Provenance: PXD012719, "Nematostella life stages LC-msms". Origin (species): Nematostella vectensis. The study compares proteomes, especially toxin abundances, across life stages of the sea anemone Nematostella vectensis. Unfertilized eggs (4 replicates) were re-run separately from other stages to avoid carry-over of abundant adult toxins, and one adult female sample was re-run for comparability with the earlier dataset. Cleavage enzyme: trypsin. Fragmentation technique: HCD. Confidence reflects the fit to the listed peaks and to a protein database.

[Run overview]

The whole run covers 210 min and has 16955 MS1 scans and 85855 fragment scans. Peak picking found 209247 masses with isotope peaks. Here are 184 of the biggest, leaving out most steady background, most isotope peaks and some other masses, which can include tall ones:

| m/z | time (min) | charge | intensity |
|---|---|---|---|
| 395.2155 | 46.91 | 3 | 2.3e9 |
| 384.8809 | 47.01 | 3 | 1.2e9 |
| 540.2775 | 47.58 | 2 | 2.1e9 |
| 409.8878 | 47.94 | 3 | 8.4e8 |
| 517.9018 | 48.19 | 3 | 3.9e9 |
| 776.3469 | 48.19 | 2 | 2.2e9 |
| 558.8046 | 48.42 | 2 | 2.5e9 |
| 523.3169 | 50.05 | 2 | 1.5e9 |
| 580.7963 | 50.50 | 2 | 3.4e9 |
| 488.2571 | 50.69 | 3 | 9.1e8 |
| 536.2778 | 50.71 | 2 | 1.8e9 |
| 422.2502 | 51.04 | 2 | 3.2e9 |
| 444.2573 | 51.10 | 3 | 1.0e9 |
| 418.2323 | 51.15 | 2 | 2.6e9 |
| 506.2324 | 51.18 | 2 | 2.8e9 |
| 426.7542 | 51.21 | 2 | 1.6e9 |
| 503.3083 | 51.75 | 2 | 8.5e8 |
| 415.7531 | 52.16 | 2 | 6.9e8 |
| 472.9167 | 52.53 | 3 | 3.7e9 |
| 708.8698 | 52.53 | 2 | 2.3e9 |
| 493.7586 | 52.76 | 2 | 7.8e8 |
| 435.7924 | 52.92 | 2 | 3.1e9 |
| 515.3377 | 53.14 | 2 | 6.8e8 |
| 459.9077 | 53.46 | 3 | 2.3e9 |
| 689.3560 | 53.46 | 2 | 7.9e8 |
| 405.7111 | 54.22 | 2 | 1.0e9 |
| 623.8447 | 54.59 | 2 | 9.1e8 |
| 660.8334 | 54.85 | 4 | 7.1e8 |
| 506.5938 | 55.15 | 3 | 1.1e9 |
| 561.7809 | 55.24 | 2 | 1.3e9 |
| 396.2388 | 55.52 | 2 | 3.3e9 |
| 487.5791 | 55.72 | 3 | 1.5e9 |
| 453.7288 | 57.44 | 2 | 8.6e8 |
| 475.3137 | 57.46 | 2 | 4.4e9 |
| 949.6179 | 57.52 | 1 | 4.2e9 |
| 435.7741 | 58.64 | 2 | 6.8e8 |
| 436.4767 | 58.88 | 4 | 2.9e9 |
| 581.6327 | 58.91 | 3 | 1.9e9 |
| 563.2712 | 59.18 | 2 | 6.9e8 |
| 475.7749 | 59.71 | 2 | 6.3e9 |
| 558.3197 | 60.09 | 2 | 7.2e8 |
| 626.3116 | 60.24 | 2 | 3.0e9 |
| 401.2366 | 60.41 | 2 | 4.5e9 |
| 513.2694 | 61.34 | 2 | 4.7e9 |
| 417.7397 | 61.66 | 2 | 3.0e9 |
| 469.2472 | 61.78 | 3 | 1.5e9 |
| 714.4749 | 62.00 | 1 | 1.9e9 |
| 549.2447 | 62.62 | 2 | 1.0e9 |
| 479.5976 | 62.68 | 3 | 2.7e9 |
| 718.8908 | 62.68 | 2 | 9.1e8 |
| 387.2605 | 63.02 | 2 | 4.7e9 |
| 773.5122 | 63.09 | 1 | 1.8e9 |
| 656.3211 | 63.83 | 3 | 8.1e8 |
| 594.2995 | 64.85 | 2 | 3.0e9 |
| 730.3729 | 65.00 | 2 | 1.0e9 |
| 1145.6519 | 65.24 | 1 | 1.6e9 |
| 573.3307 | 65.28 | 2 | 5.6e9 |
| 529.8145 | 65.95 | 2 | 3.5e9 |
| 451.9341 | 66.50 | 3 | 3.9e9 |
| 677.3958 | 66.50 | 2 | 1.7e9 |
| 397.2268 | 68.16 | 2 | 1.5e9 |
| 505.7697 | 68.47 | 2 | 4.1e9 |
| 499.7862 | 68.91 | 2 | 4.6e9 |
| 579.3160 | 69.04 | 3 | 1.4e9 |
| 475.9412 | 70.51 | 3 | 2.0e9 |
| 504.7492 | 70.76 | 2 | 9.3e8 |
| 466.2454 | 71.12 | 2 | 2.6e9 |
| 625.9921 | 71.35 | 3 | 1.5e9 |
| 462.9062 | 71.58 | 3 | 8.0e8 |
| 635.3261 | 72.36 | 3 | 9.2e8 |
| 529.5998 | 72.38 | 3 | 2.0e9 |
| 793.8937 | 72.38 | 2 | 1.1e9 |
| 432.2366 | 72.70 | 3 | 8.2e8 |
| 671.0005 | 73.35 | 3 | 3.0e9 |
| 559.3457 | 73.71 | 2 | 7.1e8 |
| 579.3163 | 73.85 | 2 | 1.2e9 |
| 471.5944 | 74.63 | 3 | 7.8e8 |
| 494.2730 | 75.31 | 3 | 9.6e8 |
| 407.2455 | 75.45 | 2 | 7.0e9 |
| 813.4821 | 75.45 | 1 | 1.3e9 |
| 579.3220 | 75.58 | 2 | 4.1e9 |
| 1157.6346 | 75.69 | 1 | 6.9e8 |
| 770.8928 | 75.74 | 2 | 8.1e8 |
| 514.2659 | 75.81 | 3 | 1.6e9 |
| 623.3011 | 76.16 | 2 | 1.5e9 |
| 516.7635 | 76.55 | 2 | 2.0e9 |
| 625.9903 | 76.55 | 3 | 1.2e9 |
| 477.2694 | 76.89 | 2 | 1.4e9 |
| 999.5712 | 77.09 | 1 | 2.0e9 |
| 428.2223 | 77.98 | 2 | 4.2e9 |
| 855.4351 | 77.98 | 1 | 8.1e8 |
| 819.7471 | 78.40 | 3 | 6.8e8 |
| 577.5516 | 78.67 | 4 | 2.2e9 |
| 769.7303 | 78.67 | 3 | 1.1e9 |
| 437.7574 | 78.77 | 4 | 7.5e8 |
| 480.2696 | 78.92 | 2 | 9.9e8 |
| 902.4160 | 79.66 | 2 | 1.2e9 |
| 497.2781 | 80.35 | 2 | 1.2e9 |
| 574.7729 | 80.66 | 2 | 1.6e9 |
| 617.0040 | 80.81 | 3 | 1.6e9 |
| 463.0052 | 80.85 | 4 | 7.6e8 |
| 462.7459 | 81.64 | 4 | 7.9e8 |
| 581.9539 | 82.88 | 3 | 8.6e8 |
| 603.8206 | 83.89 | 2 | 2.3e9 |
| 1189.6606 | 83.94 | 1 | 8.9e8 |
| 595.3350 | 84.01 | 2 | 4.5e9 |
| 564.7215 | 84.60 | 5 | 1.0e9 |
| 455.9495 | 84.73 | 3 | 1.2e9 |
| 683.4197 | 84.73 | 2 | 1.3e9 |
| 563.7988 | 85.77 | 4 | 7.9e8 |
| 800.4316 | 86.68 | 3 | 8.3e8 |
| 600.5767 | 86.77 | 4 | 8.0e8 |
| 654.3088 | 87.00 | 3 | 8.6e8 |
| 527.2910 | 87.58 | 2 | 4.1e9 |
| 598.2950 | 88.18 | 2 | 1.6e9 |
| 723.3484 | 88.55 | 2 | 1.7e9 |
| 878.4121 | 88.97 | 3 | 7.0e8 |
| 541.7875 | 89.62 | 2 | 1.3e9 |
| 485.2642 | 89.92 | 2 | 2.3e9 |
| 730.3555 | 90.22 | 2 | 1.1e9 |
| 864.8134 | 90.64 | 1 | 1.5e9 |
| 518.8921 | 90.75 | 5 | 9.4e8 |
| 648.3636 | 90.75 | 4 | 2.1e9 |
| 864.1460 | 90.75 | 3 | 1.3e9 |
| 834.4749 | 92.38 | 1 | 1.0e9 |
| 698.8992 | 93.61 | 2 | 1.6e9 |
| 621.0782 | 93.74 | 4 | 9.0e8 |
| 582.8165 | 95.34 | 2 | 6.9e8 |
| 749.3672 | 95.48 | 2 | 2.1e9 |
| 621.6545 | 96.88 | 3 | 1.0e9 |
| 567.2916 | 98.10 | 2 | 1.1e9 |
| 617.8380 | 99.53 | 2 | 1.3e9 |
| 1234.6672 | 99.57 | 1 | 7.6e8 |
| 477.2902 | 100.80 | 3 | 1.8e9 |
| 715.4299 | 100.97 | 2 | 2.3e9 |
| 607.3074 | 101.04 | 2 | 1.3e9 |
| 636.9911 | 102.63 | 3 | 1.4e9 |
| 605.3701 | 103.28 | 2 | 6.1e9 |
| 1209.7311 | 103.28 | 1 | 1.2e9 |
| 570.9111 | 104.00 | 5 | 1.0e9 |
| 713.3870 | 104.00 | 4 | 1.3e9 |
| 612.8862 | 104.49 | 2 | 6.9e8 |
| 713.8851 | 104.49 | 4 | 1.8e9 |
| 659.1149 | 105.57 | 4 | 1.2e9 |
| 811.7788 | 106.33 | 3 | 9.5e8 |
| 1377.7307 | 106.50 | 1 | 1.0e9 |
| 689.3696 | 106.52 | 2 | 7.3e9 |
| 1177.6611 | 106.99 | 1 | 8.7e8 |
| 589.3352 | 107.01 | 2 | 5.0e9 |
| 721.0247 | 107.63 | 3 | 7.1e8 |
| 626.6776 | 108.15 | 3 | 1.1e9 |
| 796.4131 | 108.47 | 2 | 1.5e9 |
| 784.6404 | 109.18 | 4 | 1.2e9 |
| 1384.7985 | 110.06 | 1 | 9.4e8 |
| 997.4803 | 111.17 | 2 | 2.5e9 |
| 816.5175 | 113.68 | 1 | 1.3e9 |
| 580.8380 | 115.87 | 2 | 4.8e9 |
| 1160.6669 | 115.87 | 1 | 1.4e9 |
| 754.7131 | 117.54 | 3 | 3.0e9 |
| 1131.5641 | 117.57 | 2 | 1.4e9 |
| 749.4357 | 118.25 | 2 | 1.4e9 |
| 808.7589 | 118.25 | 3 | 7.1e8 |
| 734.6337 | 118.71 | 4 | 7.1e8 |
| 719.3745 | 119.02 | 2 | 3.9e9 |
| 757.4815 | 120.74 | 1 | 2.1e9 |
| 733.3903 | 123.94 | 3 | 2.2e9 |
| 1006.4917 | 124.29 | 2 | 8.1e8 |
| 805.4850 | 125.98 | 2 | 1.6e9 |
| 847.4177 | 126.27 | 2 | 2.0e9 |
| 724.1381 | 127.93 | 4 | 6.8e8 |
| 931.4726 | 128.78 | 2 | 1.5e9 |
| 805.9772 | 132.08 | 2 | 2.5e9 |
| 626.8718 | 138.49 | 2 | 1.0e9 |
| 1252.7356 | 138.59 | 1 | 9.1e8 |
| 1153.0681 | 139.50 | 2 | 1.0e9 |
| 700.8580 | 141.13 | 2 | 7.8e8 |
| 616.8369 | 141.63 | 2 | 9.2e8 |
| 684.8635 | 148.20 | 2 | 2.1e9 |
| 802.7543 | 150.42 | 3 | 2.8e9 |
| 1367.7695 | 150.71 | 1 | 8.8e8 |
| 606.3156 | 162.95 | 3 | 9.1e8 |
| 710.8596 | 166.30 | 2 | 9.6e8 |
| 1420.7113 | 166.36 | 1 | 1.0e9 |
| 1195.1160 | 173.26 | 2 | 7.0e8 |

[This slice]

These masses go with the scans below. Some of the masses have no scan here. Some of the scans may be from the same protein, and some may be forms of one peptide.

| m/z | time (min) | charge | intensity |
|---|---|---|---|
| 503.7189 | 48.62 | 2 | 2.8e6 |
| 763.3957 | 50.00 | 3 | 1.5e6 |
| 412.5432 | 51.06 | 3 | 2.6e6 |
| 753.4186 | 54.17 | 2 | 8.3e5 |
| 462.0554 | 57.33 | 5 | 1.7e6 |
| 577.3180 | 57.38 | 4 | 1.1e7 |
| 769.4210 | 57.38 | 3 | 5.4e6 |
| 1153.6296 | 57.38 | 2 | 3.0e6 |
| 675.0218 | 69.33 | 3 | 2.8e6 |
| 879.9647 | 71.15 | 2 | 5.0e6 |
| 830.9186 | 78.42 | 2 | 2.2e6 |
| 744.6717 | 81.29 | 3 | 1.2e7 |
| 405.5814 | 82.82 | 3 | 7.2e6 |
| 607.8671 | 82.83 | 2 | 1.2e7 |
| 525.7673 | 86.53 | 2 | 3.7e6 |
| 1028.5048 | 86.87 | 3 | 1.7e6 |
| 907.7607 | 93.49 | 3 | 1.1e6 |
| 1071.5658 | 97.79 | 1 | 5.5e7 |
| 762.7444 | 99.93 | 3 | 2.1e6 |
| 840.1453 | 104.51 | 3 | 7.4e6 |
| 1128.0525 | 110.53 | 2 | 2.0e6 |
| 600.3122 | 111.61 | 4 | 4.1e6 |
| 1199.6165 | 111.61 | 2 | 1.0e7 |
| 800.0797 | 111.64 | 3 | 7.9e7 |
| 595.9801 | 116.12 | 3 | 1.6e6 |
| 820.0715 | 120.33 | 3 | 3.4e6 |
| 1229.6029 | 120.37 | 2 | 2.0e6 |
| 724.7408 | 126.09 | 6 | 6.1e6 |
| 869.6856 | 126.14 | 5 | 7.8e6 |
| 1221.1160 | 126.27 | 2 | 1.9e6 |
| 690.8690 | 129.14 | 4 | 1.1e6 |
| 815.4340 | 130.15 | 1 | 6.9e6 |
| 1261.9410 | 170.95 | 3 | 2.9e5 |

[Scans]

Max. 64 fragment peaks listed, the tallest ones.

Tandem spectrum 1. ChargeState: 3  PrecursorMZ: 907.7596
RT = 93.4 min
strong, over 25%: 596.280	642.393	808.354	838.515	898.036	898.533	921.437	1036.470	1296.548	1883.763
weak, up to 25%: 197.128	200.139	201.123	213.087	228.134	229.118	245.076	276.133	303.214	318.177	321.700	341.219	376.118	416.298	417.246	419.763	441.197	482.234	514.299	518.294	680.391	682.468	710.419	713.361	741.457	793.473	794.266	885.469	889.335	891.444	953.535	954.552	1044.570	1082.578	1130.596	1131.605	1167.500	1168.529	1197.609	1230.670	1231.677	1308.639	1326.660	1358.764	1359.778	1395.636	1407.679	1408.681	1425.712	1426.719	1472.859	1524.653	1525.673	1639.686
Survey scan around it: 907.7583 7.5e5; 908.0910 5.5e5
Top candidate: [Gln->pyro-Glu]-QRVDNPDLDMEVEDEDPVPEIRK
Certainty: 0.99
What each peak is:
m/z 197.128: int(PV)
m/z 200.139: y3-NH3 2+
m/z 201.123: int(DL-CO)
m/z 213.087: int(PD)
m/z 229.118: int(DL)
m/z 245.076: int(ED)
m/z 303.214: y2
m/z 321.700: y5 2+
m/z 376.118: int(DME)
m/z 416.298: y3
m/z 419.763: y7 2+
m/z 441.197: int(PDLD)
m/z 482.234: b4
m/z 596.280: b5
m/z 642.393: y5
m/z 713.361: y12 2+
m/z 741.457: y6
m/z 808.354: b7
m/z 838.515: y7
m/z 921.437: b8
m/z 953.535: y8
m/z 1036.470: b9
m/z 1082.578: y9
m/z 1167.500: b10
m/z 1197.609: y10
m/z 1296.548: b11
m/z 1308.639: y11-H2O
m/z 1326.660: y11
m/z 1395.636: b12
m/z 1408.681: y12-NH3
m/z 1425.712: y12
m/z 1524.653: b13
m/z 1639.686: b14
m/z 1883.763: b16

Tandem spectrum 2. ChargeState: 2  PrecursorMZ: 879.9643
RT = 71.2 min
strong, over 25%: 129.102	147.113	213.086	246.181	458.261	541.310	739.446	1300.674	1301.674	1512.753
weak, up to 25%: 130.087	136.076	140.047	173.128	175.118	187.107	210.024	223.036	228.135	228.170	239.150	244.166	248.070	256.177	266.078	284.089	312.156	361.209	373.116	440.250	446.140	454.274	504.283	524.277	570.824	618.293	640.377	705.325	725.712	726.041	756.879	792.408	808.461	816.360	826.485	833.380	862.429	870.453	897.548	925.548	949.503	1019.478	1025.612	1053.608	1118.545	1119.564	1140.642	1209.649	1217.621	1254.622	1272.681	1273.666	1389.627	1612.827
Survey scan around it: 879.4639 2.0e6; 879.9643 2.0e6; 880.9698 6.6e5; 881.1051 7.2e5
Top candidate: VRLGDVVSVQSC[Carbamidomethyl]PDVK picked at isotope +1
Certainty: 0.99
What each peak is:
m/z 129.102: y1-H2O
m/z 130.087: y1-NH3
m/z 147.113: y1
m/z 187.107: int(VS)
m/z 213.086: int(PD)
m/z 228.135: int(VQ)
m/z 228.170: y2-H2O
m/z 239.150: b2-NH3
m/z 246.181: y2
m/z 248.070: int(SC[Carbamidomethyl])
m/z 256.177: b2
m/z 312.156: int(PDV)
m/z 361.209: y3
m/z 373.116: int(C[Carbamidomethyl]PD)
m/z 440.250: y4-H2O
m/z 454.274: b9-H2O 2+
m/z 458.261: y4
m/z 541.310: b5
m/z 570.824: b11 2+
m/z 618.293: y5
m/z 640.377: b6
m/z 705.325: y6
m/z 739.446: b7
m/z 756.879: b14 2+
m/z 808.461: b8-H2O
m/z 816.360: y7-NH3
m/z 826.485: b8
m/z 833.380: y7
m/z 870.453: precursor-H2O 2+
m/z 897.548: a9
m/z 925.548: b9
m/z 1019.478: y9
m/z 1025.612: a10
m/z 1053.608: b10
m/z 1118.545: y10
m/z 1140.642: b11
m/z 1217.621: y11
m/z 1272.681: a12
m/z 1300.674: b12
m/z 1301.674: b12 M+1
m/z 1512.753: b14

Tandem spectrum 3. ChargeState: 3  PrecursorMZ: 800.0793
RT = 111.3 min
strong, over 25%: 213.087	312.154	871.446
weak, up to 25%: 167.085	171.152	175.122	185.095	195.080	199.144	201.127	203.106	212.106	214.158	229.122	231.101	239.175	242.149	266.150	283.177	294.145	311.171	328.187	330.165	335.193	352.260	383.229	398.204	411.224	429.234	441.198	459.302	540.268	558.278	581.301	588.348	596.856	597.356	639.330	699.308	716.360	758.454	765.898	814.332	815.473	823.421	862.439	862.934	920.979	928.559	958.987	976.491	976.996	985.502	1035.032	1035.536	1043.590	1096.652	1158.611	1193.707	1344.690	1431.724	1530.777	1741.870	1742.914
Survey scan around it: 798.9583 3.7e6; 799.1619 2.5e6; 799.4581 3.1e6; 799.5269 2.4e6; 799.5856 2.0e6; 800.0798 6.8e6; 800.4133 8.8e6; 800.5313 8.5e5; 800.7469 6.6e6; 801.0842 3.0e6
Top candidate: ETVVEVPNVSWDDIGGLEGVKR
Certainty: 0.99
What each peak is:
m/z 175.122: y1
m/z 199.144: int(VV)
m/z 203.106: a2
m/z 213.087: b2-H2O
m/z 231.101: b2
m/z 311.171: int(VPN)
m/z 312.154: b3-H2O
m/z 328.187: int(VVE)
m/z 330.165: b3
m/z 398.204: int(PNVS)
m/z 411.224: b4-H2O
m/z 429.234: b4
m/z 459.302: y4
m/z 540.268: b5-H2O
m/z 558.278: b5
m/z 588.348: y5
m/z 639.330: b6-H2O
m/z 699.308: int(PNVSWD)
m/z 716.360: y13 2+
m/z 758.454: y7
m/z 765.898: y14 2+
m/z 815.473: y8
m/z 862.439: y16-H2O 2+
m/z 862.934: y16-NH3 2+
m/z 871.446: y16 2+
m/z 920.979: y17 2+
m/z 928.559: y9
m/z 976.491: y18-H2O 2+
m/z 976.996: y18-NH3 2+
m/z 985.502: y18 2+
m/z 1035.032: y19 2+
m/z 1035.536: y19 2+ M+1
m/z 1043.590: y10
m/z 1158.611: y11
m/z 1344.690: y12
m/z 1431.724: y13
m/z 1530.777: y14
m/z 1741.870: y16

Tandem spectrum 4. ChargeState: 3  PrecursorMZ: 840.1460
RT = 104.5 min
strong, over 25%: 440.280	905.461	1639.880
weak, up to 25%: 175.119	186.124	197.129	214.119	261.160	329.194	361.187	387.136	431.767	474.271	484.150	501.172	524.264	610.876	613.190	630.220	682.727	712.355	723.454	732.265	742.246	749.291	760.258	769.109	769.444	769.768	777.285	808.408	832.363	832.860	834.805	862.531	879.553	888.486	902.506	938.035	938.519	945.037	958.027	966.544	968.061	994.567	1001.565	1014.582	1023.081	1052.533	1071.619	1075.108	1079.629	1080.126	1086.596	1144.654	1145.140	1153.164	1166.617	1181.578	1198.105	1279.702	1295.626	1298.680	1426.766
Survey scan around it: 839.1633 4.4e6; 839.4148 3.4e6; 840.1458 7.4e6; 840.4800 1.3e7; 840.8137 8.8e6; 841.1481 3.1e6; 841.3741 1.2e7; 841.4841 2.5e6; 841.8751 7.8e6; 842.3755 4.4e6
Top candidate: NVFIIGATNRPDIIDPAILRPGR
Certainty: 0.99
What each peak is:
m/z 175.119: y1
m/z 186.124: a2
m/z 214.119: b2
m/z 261.160: int(FI)
m/z 329.194: y3
m/z 361.187: b3
m/z 431.767: y8-NH3 2+
m/z 440.280: y8 2+
m/z 474.271: b4
m/z 610.876: y11 2+
m/z 769.109: y21 3+
m/z 769.444: y21 3+ M+1
m/z 862.531: y8-NH3
m/z 879.553: y8
m/z 902.506: y16 2+
m/z 938.035: y17 2+
m/z 958.027: y18-NH3 2+
m/z 966.544: y18 2+
m/z 994.567: y9
m/z 1014.582: y19-NH3 2+
m/z 1023.081: y19 2+
m/z 1079.629: y20 2+
m/z 1080.126: y20 2+ M+1
m/z 1086.596: b10
m/z 1144.654: y21-NH3 2+
m/z 1153.164: y21 2+
m/z 1166.617: b11-NH3
m/z 1298.680: b12
m/z 1639.880: b15

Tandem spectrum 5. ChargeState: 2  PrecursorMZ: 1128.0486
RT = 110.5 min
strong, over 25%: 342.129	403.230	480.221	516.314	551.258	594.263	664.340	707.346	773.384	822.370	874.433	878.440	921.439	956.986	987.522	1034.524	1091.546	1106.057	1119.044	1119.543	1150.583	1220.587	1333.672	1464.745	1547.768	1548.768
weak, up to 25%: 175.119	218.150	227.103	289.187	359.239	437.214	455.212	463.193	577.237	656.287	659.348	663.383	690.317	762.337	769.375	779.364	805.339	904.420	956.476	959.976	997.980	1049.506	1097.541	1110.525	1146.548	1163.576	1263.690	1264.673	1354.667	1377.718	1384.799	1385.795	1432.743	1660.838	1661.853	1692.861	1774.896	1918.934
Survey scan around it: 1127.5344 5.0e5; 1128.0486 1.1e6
Top candidate: DGYPEDLSNIYLTNGGGEAIR picked at isotope +1
Certainty: 0.90
What each peak is:
m/z 175.119: y1
m/z 342.129: int(PED)
m/z 359.239: y3
m/z 455.212: int(PEDL)
m/z 656.287: int(PEDLSN)
m/z 659.348: y7
m/z 773.384: y8
m/z 874.433: y9
m/z 959.976: y18 2+
m/z 987.522: y10
m/z 1150.583: y11
m/z 1263.690: y12
m/z 1377.718: y13
m/z 1464.745: y14
m/z 1692.861: y16
m/z 1918.934: y18

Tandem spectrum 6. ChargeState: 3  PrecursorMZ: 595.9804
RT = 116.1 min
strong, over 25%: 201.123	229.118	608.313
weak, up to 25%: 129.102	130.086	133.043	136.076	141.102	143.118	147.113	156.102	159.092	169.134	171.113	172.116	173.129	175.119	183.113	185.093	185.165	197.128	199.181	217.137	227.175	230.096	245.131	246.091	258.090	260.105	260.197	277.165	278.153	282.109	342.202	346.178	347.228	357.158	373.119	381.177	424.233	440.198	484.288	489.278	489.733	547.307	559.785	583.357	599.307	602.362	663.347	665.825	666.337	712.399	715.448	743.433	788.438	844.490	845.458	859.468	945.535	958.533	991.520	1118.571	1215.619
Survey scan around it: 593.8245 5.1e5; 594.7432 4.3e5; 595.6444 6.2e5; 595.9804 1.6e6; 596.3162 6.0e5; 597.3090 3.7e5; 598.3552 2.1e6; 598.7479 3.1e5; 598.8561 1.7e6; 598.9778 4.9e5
Top candidate: DLLLDPC[Carbamidomethyl]VFEVHSLK picked at isotope +1
Certainty: 0.99
What each peak is:
m/z 129.102: y1-H2O
m/z 130.086: y1-NH3
m/z 133.043: C(cam) immonium
m/z 147.113: y1
m/z 199.181: int(LL-CO)
m/z 201.123: a2
m/z 227.175: int(LL)
m/z 229.118: b2
m/z 230.096: int(PC[Carbamidomethyl]-CO)
m/z 258.090: int(PC[Carbamidomethyl])
m/z 260.105: int(C[Carbamidomethyl]V)
m/z 260.197: y2
m/z 342.202: b3
m/z 347.228: y3
m/z 357.158: int(PC[Carbamidomethyl]V)
m/z 373.119: int(DPC[Carbamidomethyl])
m/z 484.288: y4
m/z 559.785: y9 2+
m/z 583.357: y5
m/z 599.307: y10-H2O 2+
m/z 608.313: y10 2+
m/z 665.825: y11 2+
m/z 712.399: y6
m/z 859.468: y7
m/z 958.533: y8
m/z 1118.571: y9
m/z 1215.619: y10

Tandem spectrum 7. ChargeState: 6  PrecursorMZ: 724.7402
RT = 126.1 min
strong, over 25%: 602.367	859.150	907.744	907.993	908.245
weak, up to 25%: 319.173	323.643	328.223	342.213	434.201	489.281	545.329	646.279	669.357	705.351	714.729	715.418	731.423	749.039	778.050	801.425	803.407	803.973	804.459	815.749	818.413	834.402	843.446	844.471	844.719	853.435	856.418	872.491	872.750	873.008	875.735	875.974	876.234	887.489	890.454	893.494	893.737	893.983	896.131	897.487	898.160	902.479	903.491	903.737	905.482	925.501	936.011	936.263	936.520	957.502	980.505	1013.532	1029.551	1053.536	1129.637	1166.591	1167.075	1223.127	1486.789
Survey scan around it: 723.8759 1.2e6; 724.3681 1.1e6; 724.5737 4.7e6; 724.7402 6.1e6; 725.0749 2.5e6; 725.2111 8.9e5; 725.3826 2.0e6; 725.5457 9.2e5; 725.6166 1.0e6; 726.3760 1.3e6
Top candidate: KNVFIIGATNRPDIIDPAILRPGRLDQLIYIPLPDDGSR picked at isotope +1
Certainty: 0.80
What each peak is:
m/z 319.173: y3
m/z 323.643: y6 2+
m/z 342.213: b3
m/z 434.201: y4
m/z 489.281: b4
m/z 602.367: b5
m/z 646.279: y6
m/z 856.418: y8
m/z 859.150: y23 3+
m/z 875.974: b16-NH3 2+
m/z 897.487: y24 3+
m/z 936.011: y16 2+
m/z 936.520: y16 2+ M+1
m/z 1486.789: y13

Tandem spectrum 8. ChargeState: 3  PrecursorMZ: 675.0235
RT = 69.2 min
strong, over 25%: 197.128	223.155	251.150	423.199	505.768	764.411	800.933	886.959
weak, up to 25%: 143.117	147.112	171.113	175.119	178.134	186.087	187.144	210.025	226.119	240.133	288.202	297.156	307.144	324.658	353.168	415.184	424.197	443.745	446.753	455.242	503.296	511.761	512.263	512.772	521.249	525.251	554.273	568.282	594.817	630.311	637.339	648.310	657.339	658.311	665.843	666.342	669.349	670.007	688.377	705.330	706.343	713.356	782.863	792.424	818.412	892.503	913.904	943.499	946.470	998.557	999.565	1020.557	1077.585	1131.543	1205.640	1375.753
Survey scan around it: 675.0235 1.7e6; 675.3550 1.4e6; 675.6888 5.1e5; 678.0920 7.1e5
Top candidate: HIGDPQGLQGQKPITFMR
Certainty: 0.99
What each peak is:
m/z 143.117: int(IG-CO)
m/z 171.113: int(IG)
m/z 175.119: y1
m/z 186.087: int(QG)
m/z 223.155: a2
m/z 226.119: int(PQ)
m/z 251.150: b2
m/z 324.658: b6 2+
m/z 353.168: b7 2+
m/z 423.199: b4
m/z 446.753: y7 2+
m/z 554.273: y4
m/z 594.817: y10-NH3 2+
m/z 648.310: b6
m/z 669.349: precursor-NH3 3+
m/z 688.377: y12 2+
m/z 705.330: b7
m/z 764.411: y6
m/z 792.424: y14-NH3 2+
m/z 800.933: y14 2+
m/z 818.412: b8
m/z 886.959: y16 2+
m/z 892.503: y7
m/z 943.499: y17 2+
m/z 946.470: b9
m/z 1020.557: y8
m/z 1077.585: y9
m/z 1131.543: b11
m/z 1205.640: y10
m/z 1375.753: y12

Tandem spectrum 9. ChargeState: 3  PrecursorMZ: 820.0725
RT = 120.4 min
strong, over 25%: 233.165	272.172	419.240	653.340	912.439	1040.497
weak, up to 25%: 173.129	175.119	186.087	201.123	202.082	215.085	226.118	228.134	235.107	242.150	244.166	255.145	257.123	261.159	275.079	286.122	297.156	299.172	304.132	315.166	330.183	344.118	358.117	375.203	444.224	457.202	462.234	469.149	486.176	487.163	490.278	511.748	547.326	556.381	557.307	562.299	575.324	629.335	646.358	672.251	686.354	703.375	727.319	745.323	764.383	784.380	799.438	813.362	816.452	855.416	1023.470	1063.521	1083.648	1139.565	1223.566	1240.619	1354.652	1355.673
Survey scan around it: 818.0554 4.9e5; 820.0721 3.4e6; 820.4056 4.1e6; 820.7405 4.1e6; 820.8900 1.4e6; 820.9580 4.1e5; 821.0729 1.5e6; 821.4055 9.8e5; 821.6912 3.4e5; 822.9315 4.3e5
Top candidate: FLNSLAGIQC[Carbamidomethyl]NTVQGAMYAFPR
Certainty: 0.99
What each peak is:
m/z 173.129: int(SL-CO)
m/z 175.119: y1
m/z 186.087: int(QG)
m/z 201.123: int(SL)
m/z 202.082: int(NS)
m/z 228.134: int(LN)
m/z 233.165: a2
m/z 235.107: int(YA)
m/z 242.150: int(IQ)
m/z 255.145: y2-NH3
m/z 257.123: int(QGA)
m/z 261.159: b2
m/z 272.172: y2
m/z 275.079: int(C[Carbamidomethyl]N)
m/z 297.156: int(LNS-H2O)
m/z 299.172: int(GIQ)
m/z 315.166: int(LNS)
m/z 375.203: b3
m/z 419.240: y3
m/z 444.224: b4-H2O
m/z 462.234: b4
m/z 490.278: y4
m/z 547.326: a5
m/z 557.307: b5-H2O
m/z 575.324: b5
m/z 629.335: b6-NH3
m/z 646.358: b6
m/z 653.340: y5
m/z 686.354: b7-NH3
m/z 703.375: b7
m/z 784.380: y6
m/z 799.438: b8-NH3
m/z 813.362: y14-NH3 2+
m/z 855.416: y7
m/z 912.439: y8
m/z 1023.470: y9-NH3
m/z 1040.497: y9
m/z 1139.565: y10
m/z 1240.619: y11
m/z 1354.652: y12

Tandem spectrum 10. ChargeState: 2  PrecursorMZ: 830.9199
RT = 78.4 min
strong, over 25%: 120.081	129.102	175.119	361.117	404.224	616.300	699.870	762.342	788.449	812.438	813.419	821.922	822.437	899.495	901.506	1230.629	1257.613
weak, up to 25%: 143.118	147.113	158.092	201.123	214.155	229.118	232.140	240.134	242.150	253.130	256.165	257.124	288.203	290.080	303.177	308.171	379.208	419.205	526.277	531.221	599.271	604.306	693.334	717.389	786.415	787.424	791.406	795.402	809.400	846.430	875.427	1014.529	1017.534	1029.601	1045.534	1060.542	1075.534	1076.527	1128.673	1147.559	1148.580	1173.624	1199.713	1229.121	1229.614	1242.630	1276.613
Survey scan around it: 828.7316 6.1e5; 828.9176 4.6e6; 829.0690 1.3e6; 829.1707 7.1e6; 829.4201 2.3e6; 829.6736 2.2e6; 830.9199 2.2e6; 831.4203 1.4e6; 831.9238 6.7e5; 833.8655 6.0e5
Top candidate: FDREVDIGIPDATGR
Certainty: 0.99
What each peak is:
m/z 120.081: F immonium
m/z 158.092: y1-NH3
m/z 175.119: y1
m/z 201.123: int(EV-CO)
m/z 229.118: int(EV)
m/z 232.140: y2
m/z 404.224: y4
m/z 419.205: b3
m/z 531.221: b4-NH3
m/z 616.300: y6
m/z 699.870: y13 2+
m/z 762.342: b6
m/z 786.415: y8
m/z 821.922: precursor-H2O 2+
m/z 875.427: b7
m/z 899.495: y9
m/z 1014.529: y10
m/z 1017.534: a9
m/z 1045.534: b9
m/z 1229.614: a11
m/z 1242.630: y12
m/z 1257.613: b11

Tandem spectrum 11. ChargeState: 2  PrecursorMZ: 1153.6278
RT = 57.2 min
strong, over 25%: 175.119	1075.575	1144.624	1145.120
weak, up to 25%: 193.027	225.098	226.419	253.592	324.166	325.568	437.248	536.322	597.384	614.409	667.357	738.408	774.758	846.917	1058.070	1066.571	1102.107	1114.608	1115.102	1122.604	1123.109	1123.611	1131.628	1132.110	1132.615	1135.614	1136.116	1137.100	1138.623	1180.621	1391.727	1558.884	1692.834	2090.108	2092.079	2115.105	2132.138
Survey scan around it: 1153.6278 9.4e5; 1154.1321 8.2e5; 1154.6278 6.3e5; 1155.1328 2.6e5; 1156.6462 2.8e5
Top candidate: SHVIVMAATNRPNSVDVALRR
Certainty: 0.99
What each peak is:
m/z 175.119: y1
m/z 225.098: b2
m/z 324.166: b3
m/z 437.248: b4
m/z 536.322: b5
m/z 597.384: y5-NH3
m/z 614.409: y5
m/z 667.357: b6
m/z 846.917: b16 2+
m/z 1058.070: b20-NH3 2+
m/z 1066.571: b20 2+
m/z 1144.624: precursor-H2O 2+
m/z 1145.120: precursor-NH3 2+
m/z 1180.621: b11
m/z 1391.727: b13
m/z 1692.834: b16
m/z 2115.105: b20-NH3
m/z 2132.138: b20

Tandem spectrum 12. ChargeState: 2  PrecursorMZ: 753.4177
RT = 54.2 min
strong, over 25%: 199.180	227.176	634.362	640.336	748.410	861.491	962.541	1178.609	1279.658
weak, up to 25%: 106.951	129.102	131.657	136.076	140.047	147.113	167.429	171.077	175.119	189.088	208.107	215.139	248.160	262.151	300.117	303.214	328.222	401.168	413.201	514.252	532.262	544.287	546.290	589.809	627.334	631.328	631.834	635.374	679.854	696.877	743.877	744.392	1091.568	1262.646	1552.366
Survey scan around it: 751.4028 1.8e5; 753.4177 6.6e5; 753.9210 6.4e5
Top candidate: IITSETINPAYKR
Certainty: 0.99
What each peak is:
m/z 136.076: Y immonium
m/z 171.077: int(TS-H2O)
m/z 175.119: y1
m/z 189.088: int(TS)
m/z 199.180: a2
m/z 215.139: int(IT)
m/z 227.176: b2
m/z 303.214: y2
m/z 328.222: b3
m/z 544.287: b5
m/z 546.290: y9 2+
m/z 589.809: y10 2+
m/z 627.334: b6-H2O
m/z 631.328: y11-H2O 2+
m/z 631.834: y11-NH3 2+
m/z 634.362: y5
m/z 640.336: y11 2+
m/z 696.877: y12 2+
m/z 748.410: y6
m/z 861.491: y7
m/z 962.541: y8
m/z 1091.568: y9
m/z 1178.609: y10
m/z 1262.646: y11-NH3
m/z 1279.658: y11

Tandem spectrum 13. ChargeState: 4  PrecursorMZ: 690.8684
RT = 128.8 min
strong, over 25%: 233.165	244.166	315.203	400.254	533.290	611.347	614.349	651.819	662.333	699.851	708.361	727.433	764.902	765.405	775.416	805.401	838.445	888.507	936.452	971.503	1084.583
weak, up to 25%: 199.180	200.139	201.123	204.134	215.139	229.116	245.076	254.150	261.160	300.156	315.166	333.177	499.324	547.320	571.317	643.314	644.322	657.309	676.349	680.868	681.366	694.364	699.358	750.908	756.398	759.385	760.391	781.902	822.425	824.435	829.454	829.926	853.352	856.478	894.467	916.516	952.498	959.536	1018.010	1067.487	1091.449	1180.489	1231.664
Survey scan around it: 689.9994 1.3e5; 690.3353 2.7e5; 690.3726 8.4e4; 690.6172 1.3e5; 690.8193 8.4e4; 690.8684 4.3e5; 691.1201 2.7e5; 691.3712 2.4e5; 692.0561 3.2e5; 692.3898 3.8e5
Top candidate: KAFEEAEKNSPAIIFIDEIDAIAPK picked at isotope +1
Certainty: 0.99
What each peak is:
m/z 200.139: b2
m/z 201.123: int(ID-CO)
m/z 229.116: int(ID)
m/z 233.165: int(IF-CO)
m/z 244.166: y2
m/z 245.076: int(DE)
m/z 261.160: int(IF)
m/z 300.156: int(IDA)
m/z 315.203: y3
m/z 499.324: y5
m/z 614.349: y6
m/z 651.819: b12 2+
m/z 699.358: b13-H2O 2+
m/z 699.851: b13-NH3 2+
m/z 708.361: b13 2+
m/z 727.433: y7
m/z 756.398: b14-NH3 2+
m/z 764.902: b14 2+
m/z 765.405: b14 2+ M+1
m/z 829.926: b15-NH3 2+
m/z 838.445: b15 2+
m/z 856.478: y8
m/z 952.498: b17 2+
m/z 971.503: y9
m/z 1084.583: y10
m/z 1231.664: y11

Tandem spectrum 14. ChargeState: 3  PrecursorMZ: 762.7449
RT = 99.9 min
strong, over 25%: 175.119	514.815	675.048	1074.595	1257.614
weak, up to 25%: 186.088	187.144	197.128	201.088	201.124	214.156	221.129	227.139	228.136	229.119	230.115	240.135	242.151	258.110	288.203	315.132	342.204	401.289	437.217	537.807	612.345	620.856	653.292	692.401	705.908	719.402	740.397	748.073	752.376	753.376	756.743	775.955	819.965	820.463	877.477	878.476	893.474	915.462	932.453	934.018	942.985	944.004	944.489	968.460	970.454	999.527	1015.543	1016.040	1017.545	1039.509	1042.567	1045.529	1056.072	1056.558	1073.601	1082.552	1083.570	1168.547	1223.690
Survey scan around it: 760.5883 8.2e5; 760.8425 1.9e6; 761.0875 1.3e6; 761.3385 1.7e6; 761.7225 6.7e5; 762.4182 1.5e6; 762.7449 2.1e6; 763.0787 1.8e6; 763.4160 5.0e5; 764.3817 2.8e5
Top candidate: FDREVDIGIPDATGRLEILR picked at isotope +1
Certainty: 0.90
What each peak is:
m/z 175.119: y1
m/z 230.115: int(ATG)
m/z 288.203: y2
m/z 401.289: y3
m/z 514.815: y9 2+
m/z 612.345: y11-NH3 2+
m/z 620.856: y11 2+
m/z 675.048: y18 3+
m/z 705.908: y13 2+
m/z 756.743: precursor-NH3 3+
m/z 819.965: y15 2+
m/z 820.463: y15 2+ M+1
m/z 932.453: b8
m/z 934.018: y17 2+
m/z 942.985: b17 2+
m/z 999.527: b18 2+
m/z 1017.545: a9
m/z 1045.529: b9
m/z 1056.072: b19 2+
m/z 1223.690: y11-NH3
m/z 1257.614: b11

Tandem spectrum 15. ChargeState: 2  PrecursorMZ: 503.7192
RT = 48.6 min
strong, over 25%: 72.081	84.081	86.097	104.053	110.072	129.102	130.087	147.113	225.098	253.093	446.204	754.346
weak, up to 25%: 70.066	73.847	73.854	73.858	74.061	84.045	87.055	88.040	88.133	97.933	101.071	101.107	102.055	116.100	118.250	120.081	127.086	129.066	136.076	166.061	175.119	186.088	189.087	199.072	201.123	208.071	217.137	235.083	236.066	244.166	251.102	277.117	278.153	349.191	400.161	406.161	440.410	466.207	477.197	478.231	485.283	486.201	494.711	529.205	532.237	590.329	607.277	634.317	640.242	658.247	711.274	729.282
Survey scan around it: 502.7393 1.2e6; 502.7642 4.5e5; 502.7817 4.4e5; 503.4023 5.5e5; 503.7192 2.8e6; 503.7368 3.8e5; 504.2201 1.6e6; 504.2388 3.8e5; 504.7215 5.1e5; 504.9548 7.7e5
Top candidate: DHFEEAMK
Certainty: 0.99
What each peak is:
m/z 84.045: E-H2O immonium
m/z 84.081: K-NH3 immonium
m/z 88.040: a1
m/z 101.107: K immonium
m/z 102.055: E immonium
m/z 104.053: M immonium
m/z 110.072: H immonium
m/z 120.081: F immonium
m/z 129.102: y1-H2O
m/z 130.087: y1-NH3
m/z 147.113: y1
m/z 225.098: a2
m/z 235.083: b2-H2O
m/z 253.093: b2
m/z 277.117: int(FE)
m/z 278.153: y2
m/z 349.191: y3
m/z 400.161: b3
m/z 406.161: int(FEE)
m/z 446.204: y7 2+
m/z 477.197: int(FEEA)
m/z 478.231: y4
m/z 494.711: precursor-H2O 2+
m/z 529.205: b4
m/z 607.277: y5
m/z 640.242: b5-H2O
m/z 658.247: b5
m/z 711.274: b6-H2O
m/z 729.282: b6
m/z 754.346: y6

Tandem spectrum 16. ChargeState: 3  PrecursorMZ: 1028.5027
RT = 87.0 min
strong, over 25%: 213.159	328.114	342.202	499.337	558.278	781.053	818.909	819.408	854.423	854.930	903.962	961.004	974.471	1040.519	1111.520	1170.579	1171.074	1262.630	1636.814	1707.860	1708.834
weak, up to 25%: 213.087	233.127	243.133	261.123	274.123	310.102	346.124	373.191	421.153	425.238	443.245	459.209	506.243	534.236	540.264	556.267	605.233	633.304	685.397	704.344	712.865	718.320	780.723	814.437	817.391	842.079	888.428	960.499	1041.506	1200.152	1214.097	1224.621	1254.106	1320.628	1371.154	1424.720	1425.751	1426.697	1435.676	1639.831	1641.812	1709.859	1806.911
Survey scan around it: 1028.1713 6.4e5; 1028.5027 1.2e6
Top candidate: VIETDPSPYC[Carbamidomethyl]IVAPDTVIHC[Carbamidomethyl]EGEPVKR picked at isotope +2
Certainty: 0.99
What each peak is:
m/z 213.087: int(DP)
m/z 213.159: b2
m/z 233.127: int(PY-CO)
m/z 243.133: int(IE)
m/z 261.123: int(PY)
m/z 274.123: int(C[Carbamidomethyl]I)
m/z 328.114: int(ETD-H2O)
m/z 342.202: b3
m/z 346.124: int(ETD)
m/z 373.191: int(C[Carbamidomethyl]IV)
m/z 421.153: int(PYC[Carbamidomethyl])
m/z 425.238: b4-H2O
m/z 443.245: b4
m/z 459.209: int(IETD)
m/z 499.337: y4
m/z 534.236: int(PYC[Carbamidomethyl]I)
m/z 540.264: b5-H2O
m/z 556.267: y9 2+
m/z 558.278: b5
m/z 633.304: int(PYC[Carbamidomethyl]IV)
m/z 685.397: y6
m/z 704.344: y12-NH3 2+
m/z 712.865: y12 2+
m/z 718.320: int(PSPYC[Carbamidomethyl]I)
m/z 814.437: y7
m/z 818.909: y14 2+
m/z 819.408: y14 2+ M+1
m/z 854.423: y15 2+
m/z 854.930: y15 2+ M+1
m/z 903.962: y16 2+
m/z 960.499: y17 2+
m/z 961.004: y17 2+ M+1
m/z 974.471: y8
m/z 1040.519: y18 2+
m/z 1111.520: y9
m/z 1170.579: y20 2+
m/z 1171.074: y20 2+ M+1
m/z 1214.097: y21 2+
m/z 1224.621: y10
m/z 1254.106: y22-NH3 2+
m/z 1262.630: y22 2+
m/z 1424.720: y12
m/z 1636.814: y14
m/z 1707.860: y15
m/z 1806.911: y16

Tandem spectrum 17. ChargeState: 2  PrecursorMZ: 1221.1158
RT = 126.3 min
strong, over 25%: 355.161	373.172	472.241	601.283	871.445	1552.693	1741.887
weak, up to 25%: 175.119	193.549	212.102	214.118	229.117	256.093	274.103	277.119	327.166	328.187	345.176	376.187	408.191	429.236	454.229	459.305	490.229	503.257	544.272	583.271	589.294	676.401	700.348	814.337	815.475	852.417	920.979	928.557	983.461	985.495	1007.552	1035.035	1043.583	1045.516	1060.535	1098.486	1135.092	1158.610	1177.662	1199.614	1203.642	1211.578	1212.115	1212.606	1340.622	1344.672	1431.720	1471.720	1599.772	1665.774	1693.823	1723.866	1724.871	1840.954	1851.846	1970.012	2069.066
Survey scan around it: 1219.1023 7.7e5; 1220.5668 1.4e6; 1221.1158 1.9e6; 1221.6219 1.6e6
Against scan 3, this peptide measures about 43.00 Da heavier. Shared peaks include that scan's y10, y11, y13, y16, y16 2+, y17 2+, y18 2+ and y19 2+. Shifted by that mass: scan 3's b2 to 274.103, b3 to 373.172, b4 to 472.241, b5 to 601.283.
Top candidate: [Carbamyl]-ETVVEVPNVSWDDIGGLEGVKR
Certainty: 0.90
What each peak is:
m/z 175.119: y1
m/z 212.102: int(PN)
m/z 214.118: int(NV)
m/z 229.117: int(VE)
m/z 256.093: b2-H2O
m/z 274.103: b2
m/z 328.187: int(VVE)
m/z 345.176: a3
m/z 355.161: b3-H2O
m/z 373.172: b3
m/z 429.236: int(TVVE)
m/z 454.229: b4-H2O
m/z 459.305: y4
m/z 472.241: b4
m/z 583.271: b5-H2O
m/z 601.283: b5
m/z 700.348: b6
m/z 815.475: y8
m/z 871.445: y16 2+
m/z 920.979: y17 2+
m/z 928.557: y9
m/z 985.495: y18 2+
m/z 1035.035: y19 2+
m/z 1043.583: y10
m/z 1135.092: y21 2+
m/z 1158.610: y11
m/z 1212.115: precursor-H2O 2+
m/z 1212.606: precursor-NH3 2+
m/z 1431.720: y13
m/z 1665.774: b15-H2O
m/z 1723.866: y16-H2O
m/z 1724.871: y16-NH3
m/z 1741.887: y16
m/z 1840.954: y17
m/z 1970.012: y18
m/z 2069.066: y19

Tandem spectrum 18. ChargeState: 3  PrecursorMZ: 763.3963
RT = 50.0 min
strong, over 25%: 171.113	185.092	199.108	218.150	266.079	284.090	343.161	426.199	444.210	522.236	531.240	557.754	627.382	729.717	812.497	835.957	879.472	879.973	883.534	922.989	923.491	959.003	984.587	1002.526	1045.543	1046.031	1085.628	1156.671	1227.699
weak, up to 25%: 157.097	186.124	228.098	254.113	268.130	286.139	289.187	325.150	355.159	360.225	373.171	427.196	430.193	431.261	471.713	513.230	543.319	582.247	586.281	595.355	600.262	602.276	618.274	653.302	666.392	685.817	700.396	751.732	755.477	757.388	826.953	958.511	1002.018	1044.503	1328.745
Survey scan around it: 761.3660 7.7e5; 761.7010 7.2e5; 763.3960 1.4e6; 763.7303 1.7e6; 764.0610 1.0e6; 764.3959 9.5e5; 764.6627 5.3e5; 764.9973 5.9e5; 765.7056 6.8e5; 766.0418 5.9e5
Top candidate: TPSSASSPSSATAATTAGKPVAAAAK
Certainty: 0.99
What each peak is:
m/z 157.097: int(PS-CO)
m/z 171.113: a2
m/z 185.092: int(PS)
m/z 186.124: int(GK)
m/z 199.108: b2
m/z 218.150: y2
m/z 268.130: b3-H2O
m/z 286.139: b3
m/z 289.187: y3
m/z 343.161: int(PSSA)
m/z 355.159: b4-H2O
m/z 360.225: y4
m/z 373.171: b4
m/z 426.199: b5-H2O
m/z 430.193: int(PSSAS)
m/z 431.261: y5
m/z 444.210: b5
m/z 513.230: b6-H2O
m/z 531.240: b6
m/z 543.319: y12 2+
m/z 600.262: b7-H2O
m/z 618.274: b7
m/z 627.382: y7
m/z 700.396: y16 2+
m/z 729.717: y25 3+
m/z 755.477: y8
m/z 757.388: precursor-H2O 3+
m/z 812.497: y9
m/z 826.953: y19-H2O 2+
m/z 835.957: y19 2+
m/z 879.472: y20 2+
m/z 879.973: y20 2+ M+1
m/z 883.534: y10
m/z 922.989: y21 2+
m/z 923.491: y21 2+ M+1
m/z 958.511: y22 2+
m/z 984.587: y11
m/z 1002.018: y23 2+
m/z 1002.526: y23 2+ M+1
m/z 1045.543: y24 2+
m/z 1085.628: y12
m/z 1156.671: y13
m/z 1227.699: y14
m/z 1328.745: y15

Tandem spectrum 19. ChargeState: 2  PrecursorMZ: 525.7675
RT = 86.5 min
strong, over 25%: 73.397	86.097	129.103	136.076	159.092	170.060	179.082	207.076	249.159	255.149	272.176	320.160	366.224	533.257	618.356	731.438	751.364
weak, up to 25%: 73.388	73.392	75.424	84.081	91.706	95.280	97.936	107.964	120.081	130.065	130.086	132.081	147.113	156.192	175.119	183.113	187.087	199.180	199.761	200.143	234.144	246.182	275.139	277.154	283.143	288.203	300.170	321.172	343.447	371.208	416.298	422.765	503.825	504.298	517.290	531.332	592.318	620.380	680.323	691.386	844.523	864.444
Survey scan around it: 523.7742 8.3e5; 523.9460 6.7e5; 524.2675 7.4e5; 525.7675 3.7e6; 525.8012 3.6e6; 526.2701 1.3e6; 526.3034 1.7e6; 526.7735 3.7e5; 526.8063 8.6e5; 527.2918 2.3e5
Top candidate: WLAFPDSSK
Certainty: 0.99
What each peak is:
m/z 84.081: K-NH3 immonium
m/z 86.097: L/I immonium
m/z 120.081: F immonium
m/z 129.103: y1-H2O
m/z 130.086: y1-NH3
m/z 147.113: y1
m/z 159.092: W immonium
m/z 234.144: y2
m/z 272.176: a2
m/z 300.170: b2
m/z 321.172: y3
m/z 371.208: b3
m/z 533.257: y5
m/z 680.323: y6
m/z 751.364: y7
m/z 864.444: y8

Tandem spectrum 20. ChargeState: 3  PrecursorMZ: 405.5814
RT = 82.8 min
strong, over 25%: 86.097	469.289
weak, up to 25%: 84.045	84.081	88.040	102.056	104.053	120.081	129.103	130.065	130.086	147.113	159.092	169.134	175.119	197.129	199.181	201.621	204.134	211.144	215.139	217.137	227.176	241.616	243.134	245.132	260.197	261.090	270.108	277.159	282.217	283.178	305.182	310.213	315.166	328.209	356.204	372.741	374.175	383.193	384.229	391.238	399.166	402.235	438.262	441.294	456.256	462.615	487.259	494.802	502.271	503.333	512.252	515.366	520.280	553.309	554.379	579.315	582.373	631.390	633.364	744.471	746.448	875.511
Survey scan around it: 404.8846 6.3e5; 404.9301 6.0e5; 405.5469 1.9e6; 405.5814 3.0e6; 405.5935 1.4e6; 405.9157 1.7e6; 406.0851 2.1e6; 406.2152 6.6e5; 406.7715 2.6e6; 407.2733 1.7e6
Top candidate: RAAGIILEMIK
Certainty: 0.99
What each peak is:
m/z 84.045: E-H2O immonium
m/z 84.081: K-NH3 immonium
m/z 86.097: L/I immonium
m/z 102.056: E immonium
m/z 104.053: M immonium
m/z 129.103: y1-H2O
m/z 130.086: y1-NH3
m/z 147.113: y1
m/z 215.139: int(LE-CO)
m/z 217.137: int(MI-CO)
m/z 243.134: int(LE)
m/z 245.132: int(MI)
m/z 260.197: y2
m/z 261.090: int(EM)
m/z 283.178: b6-NH3 2+
m/z 328.209: a4
m/z 356.204: b4
m/z 374.175: int(LEM)
m/z 391.238: y3
m/z 441.294: a5
m/z 469.289: b5
m/z 487.259: int(ILEM)
m/z 502.271: y4-H2O
m/z 520.280: y4
m/z 554.379: a6
m/z 582.373: b6
m/z 633.364: y5
m/z 746.448: y6
Likely also present: LLLMLQSIKR [z=3] - y1 175.119, b2 227.176, y4 503.333, y5 631.390, y6 744.471, y7 875.511

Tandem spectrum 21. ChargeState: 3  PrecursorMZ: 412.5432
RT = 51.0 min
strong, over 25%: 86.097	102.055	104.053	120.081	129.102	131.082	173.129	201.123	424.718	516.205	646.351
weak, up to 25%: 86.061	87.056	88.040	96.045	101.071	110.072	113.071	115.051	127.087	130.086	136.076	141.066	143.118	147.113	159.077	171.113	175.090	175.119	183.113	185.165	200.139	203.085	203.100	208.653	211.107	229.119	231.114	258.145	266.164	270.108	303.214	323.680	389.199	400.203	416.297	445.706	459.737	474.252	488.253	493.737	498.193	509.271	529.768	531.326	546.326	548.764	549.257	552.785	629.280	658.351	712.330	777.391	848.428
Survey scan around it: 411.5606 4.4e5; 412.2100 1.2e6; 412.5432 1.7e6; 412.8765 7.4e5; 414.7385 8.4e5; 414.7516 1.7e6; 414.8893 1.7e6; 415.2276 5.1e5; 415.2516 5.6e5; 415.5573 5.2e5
Top candidate: GTEVAMDDIKR picked at isotope +1
Certainty: 0.99
What each peak is:
m/z 86.097: L/I immonium
m/z 88.040: D immonium
m/z 102.055: E immonium
m/z 104.053: M immonium
m/z 131.082: a2
m/z 141.066: b2-H2O
m/z 143.118: int(VA-CO)
m/z 159.077: b2
m/z 171.113: int(VA)
m/z 175.090: int(AM-CO)
m/z 175.119: y1
m/z 200.139: y3-NH3 2+
m/z 201.123: int(EV-CO)
m/z 203.085: int(AM)
m/z 208.653: y3 2+
m/z 211.107: int(EV-H2O)
m/z 229.119: int(EV)
m/z 266.164: y4 2+
m/z 270.108: b3-H2O
m/z 303.214: y2
m/z 323.680: y5 2+
m/z 389.199: y6 2+
m/z 416.297: y3
m/z 424.718: y7 2+
m/z 474.252: y8 2+
m/z 529.768: y9-H2O 2+
m/z 531.326: y4
m/z 646.351: y5
m/z 777.391: y6
m/z 848.428: y7

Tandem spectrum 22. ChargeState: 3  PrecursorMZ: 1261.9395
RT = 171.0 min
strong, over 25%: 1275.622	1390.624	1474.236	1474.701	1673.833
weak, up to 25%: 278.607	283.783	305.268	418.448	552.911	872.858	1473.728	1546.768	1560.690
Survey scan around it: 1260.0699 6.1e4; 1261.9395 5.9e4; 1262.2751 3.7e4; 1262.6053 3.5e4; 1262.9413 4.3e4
Top candidate: SNFSQC[Carbamidomethyl]LPIVSEAIEEASFLAVDAEFSGLNSHWK picked at isotope +1
Certainty: 0.55
What each peak is:
m/z 1275.622: y11
m/z 1390.624: y12
m/z 1473.728: y27 2+
m/z 1474.236: y27 2+ M+1
m/z 1546.768: b14
m/z 1673.833: y15

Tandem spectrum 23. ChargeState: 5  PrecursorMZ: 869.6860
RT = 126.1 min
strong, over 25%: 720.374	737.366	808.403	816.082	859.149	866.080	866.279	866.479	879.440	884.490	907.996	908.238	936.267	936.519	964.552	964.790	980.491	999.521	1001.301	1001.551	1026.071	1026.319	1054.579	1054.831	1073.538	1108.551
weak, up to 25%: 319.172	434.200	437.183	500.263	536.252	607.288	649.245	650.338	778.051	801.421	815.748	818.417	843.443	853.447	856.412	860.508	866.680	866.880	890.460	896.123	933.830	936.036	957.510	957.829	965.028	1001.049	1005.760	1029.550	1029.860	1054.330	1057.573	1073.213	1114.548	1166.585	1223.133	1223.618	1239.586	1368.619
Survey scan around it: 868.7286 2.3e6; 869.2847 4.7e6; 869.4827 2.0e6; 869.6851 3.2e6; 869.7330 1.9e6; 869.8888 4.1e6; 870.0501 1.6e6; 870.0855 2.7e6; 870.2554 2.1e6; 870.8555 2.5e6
Top candidate: KNVFIIGATNRPDIIDPAILRPGRLDQLIYIPLPDDGSR picked at isotope +2
Certainty: 0.50
What each peak is:
m/z 319.172: y3
m/z 434.200: y4
m/z 856.412: y8
m/z 859.149: y23 3+
m/z 884.490: b16 2+
m/z 1114.548: y10-H2O

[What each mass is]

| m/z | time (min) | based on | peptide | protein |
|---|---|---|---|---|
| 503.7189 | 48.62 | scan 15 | DHFEEAMK | vesicle-fusing ATPase (A7SJ61) |
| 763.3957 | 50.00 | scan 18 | TPSSASSPSSATAATTAGKPVAAAAK | Cilia- and flagella-associated protein 36 (A7SHQ3) |
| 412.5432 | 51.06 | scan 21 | GTEVAMDDIKR picked at isotope +1 | RuvB-like helicase (A7S8Z2) |
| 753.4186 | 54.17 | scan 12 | IITSETINPAYKR | alanine transaminase (A7SLG7) |
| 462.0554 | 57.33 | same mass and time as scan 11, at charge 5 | SHVIVMAATNRPNSVDVALRR | vesicle-fusing ATPase (A7SJ61) |
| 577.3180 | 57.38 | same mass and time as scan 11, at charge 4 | SHVIVMAATNRPNSVDVALRR | vesicle-fusing ATPase (A7SJ61) |
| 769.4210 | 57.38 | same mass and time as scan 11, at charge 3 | SHVIVMAATNRPNSVDVALRR | vesicle-fusing ATPase (A7SJ61) |
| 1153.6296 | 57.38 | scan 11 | SHVIVMAATNRPNSVDVALRR | vesicle-fusing ATPase (A7SJ61) |
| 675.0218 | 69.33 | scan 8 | HIGDPQGLQGQKPITFMR | alanine transaminase (A7SLG7) |
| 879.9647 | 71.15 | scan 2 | VRLGDVVSVQSC[Carbamidomethyl]PDVK picked at isotope +1 | vesicle-fusing ATPase (A7SJ61) |
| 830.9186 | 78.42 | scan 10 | FDREVDIGIPDATGR | vesicle-fusing ATPase (A7SJ61) |
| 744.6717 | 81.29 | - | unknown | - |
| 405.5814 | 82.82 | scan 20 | RAAGIILEMIK | RuvB-like helicase (A7S8Z2) |
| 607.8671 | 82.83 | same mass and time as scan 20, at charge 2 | RAAGIILEMIK | RuvB-like helicase (A7S8Z2) |
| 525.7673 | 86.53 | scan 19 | WLAFPDSSK | Uncharacterized protein (A7RJ98) |
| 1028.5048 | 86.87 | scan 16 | VIETDPSPYC[Carbamidomethyl]IVAPDTVIHC[Carbamidomethyl]EGEPVKR picked at isotope +2 | vesicle-fusing ATPase (A7SJ61) |
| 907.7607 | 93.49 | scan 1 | [Gln->pyro-Glu]-QRVDNPDLDMEVEDEDPVPEIRK | vesicle-fusing ATPase (A7SJ61) |
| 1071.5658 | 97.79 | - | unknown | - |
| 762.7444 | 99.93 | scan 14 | FDREVDIGIPDATGRLEILR picked at isotope +1 | vesicle-fusing ATPase (A7SJ61) |
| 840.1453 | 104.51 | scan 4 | NVFIIGATNRPDIIDPAILRPGR | vesicle-fusing ATPase (A7SJ61) |
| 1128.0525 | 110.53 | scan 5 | DGYPEDLSNIYLTNGGGEAIR picked at isotope +1 | alanine transaminase (A7SLG7) |
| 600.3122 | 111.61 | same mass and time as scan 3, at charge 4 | ETVVEVPNVSWDDIGGLEGVKR | vesicle-fusing ATPase (A7SJ61) |
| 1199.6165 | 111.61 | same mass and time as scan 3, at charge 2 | ETVVEVPNVSWDDIGGLEGVKR | vesicle-fusing ATPase (A7SJ61) |
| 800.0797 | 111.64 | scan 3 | ETVVEVPNVSWDDIGGLEGVKR | vesicle-fusing ATPase (A7SJ61) |
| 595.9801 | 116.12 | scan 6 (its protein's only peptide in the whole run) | DLLLDPC[Carbamidomethyl]VFEVHSLK picked at isotope +1 | Nuclear receptor-binding protein homolog (A7SJJ9) (rests on one peptide) |
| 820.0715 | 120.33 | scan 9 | FLNSLAGIQC[Carbamidomethyl]NTVQGAMYAFPR | alanine transaminase (A7SLG7) |
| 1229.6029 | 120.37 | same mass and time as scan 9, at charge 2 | FLNSLAGIQC[Carbamidomethyl]NTVQGAMYAFPR | alanine transaminase (A7SLG7) |
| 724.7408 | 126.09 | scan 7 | KNVFIIGATNRPDIIDPAILRPGRLDQLIYIPLPDDGSR picked at isotope +1 (uncertain) | vesicle-fusing ATPase (A7SJ61), if the peptide is right |
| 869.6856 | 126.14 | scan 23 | KNVFIIGATNRPDIIDPAILRPGRLDQLIYIPLPDDGSR picked at isotope +2 (uncertain) | vesicle-fusing ATPase (A7SJ61), if the peptide is right |
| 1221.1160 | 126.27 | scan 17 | [Carbamyl]-ETVVEVPNVSWDDIGGLEGVKR | vesicle-fusing ATPase (A7SJ61) |
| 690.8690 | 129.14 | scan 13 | KAFEEAEKNSPAIIFIDEIDAIAPK picked at isotope +1 | vesicle-fusing ATPase (A7SJ61) |
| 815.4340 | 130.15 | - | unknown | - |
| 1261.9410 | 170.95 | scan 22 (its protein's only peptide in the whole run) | SNFSQC[Carbamidomethyl]LPIVSEAIEEASFLAVDAEFSGLNSHWK picked at isotope +1 (uncertain) | Poly(A)-specific ribonuclease RNA-binding domain-containing protein (A7S1J3), if the peptide is right (rests on one peptide) |

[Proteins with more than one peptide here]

- Scans 1, 2, 3, 4, 10, 11, 13, 14, 15, 16 and 17: 10 peptides of vesicle-fusing ATPase (NEMVEDRAFT_v1g190325, A7SJ61). These scans cover residues 89-104, 160-186, 283-307, 334-354, 358-377, 461-482, 611-633 and 707-737 of its 807 residues. Scans 7 and 23 may belong here too.
- Scans 5, 8, 9 and 12: 4 peptides of alanine transaminase (NEMVEDRAFT_v1g235651, A7SLG7). These scans cover residues 14-26, 60-77, 138-158 and 390-411 of its 491 residues.
- Scans 20 and 21: 2 peptides of RuvB-like helicase (NEMVEDRAFT_v1g243663, A7S8Z2). These scans cover residues 53-63 and 502-512 of its 556 residues.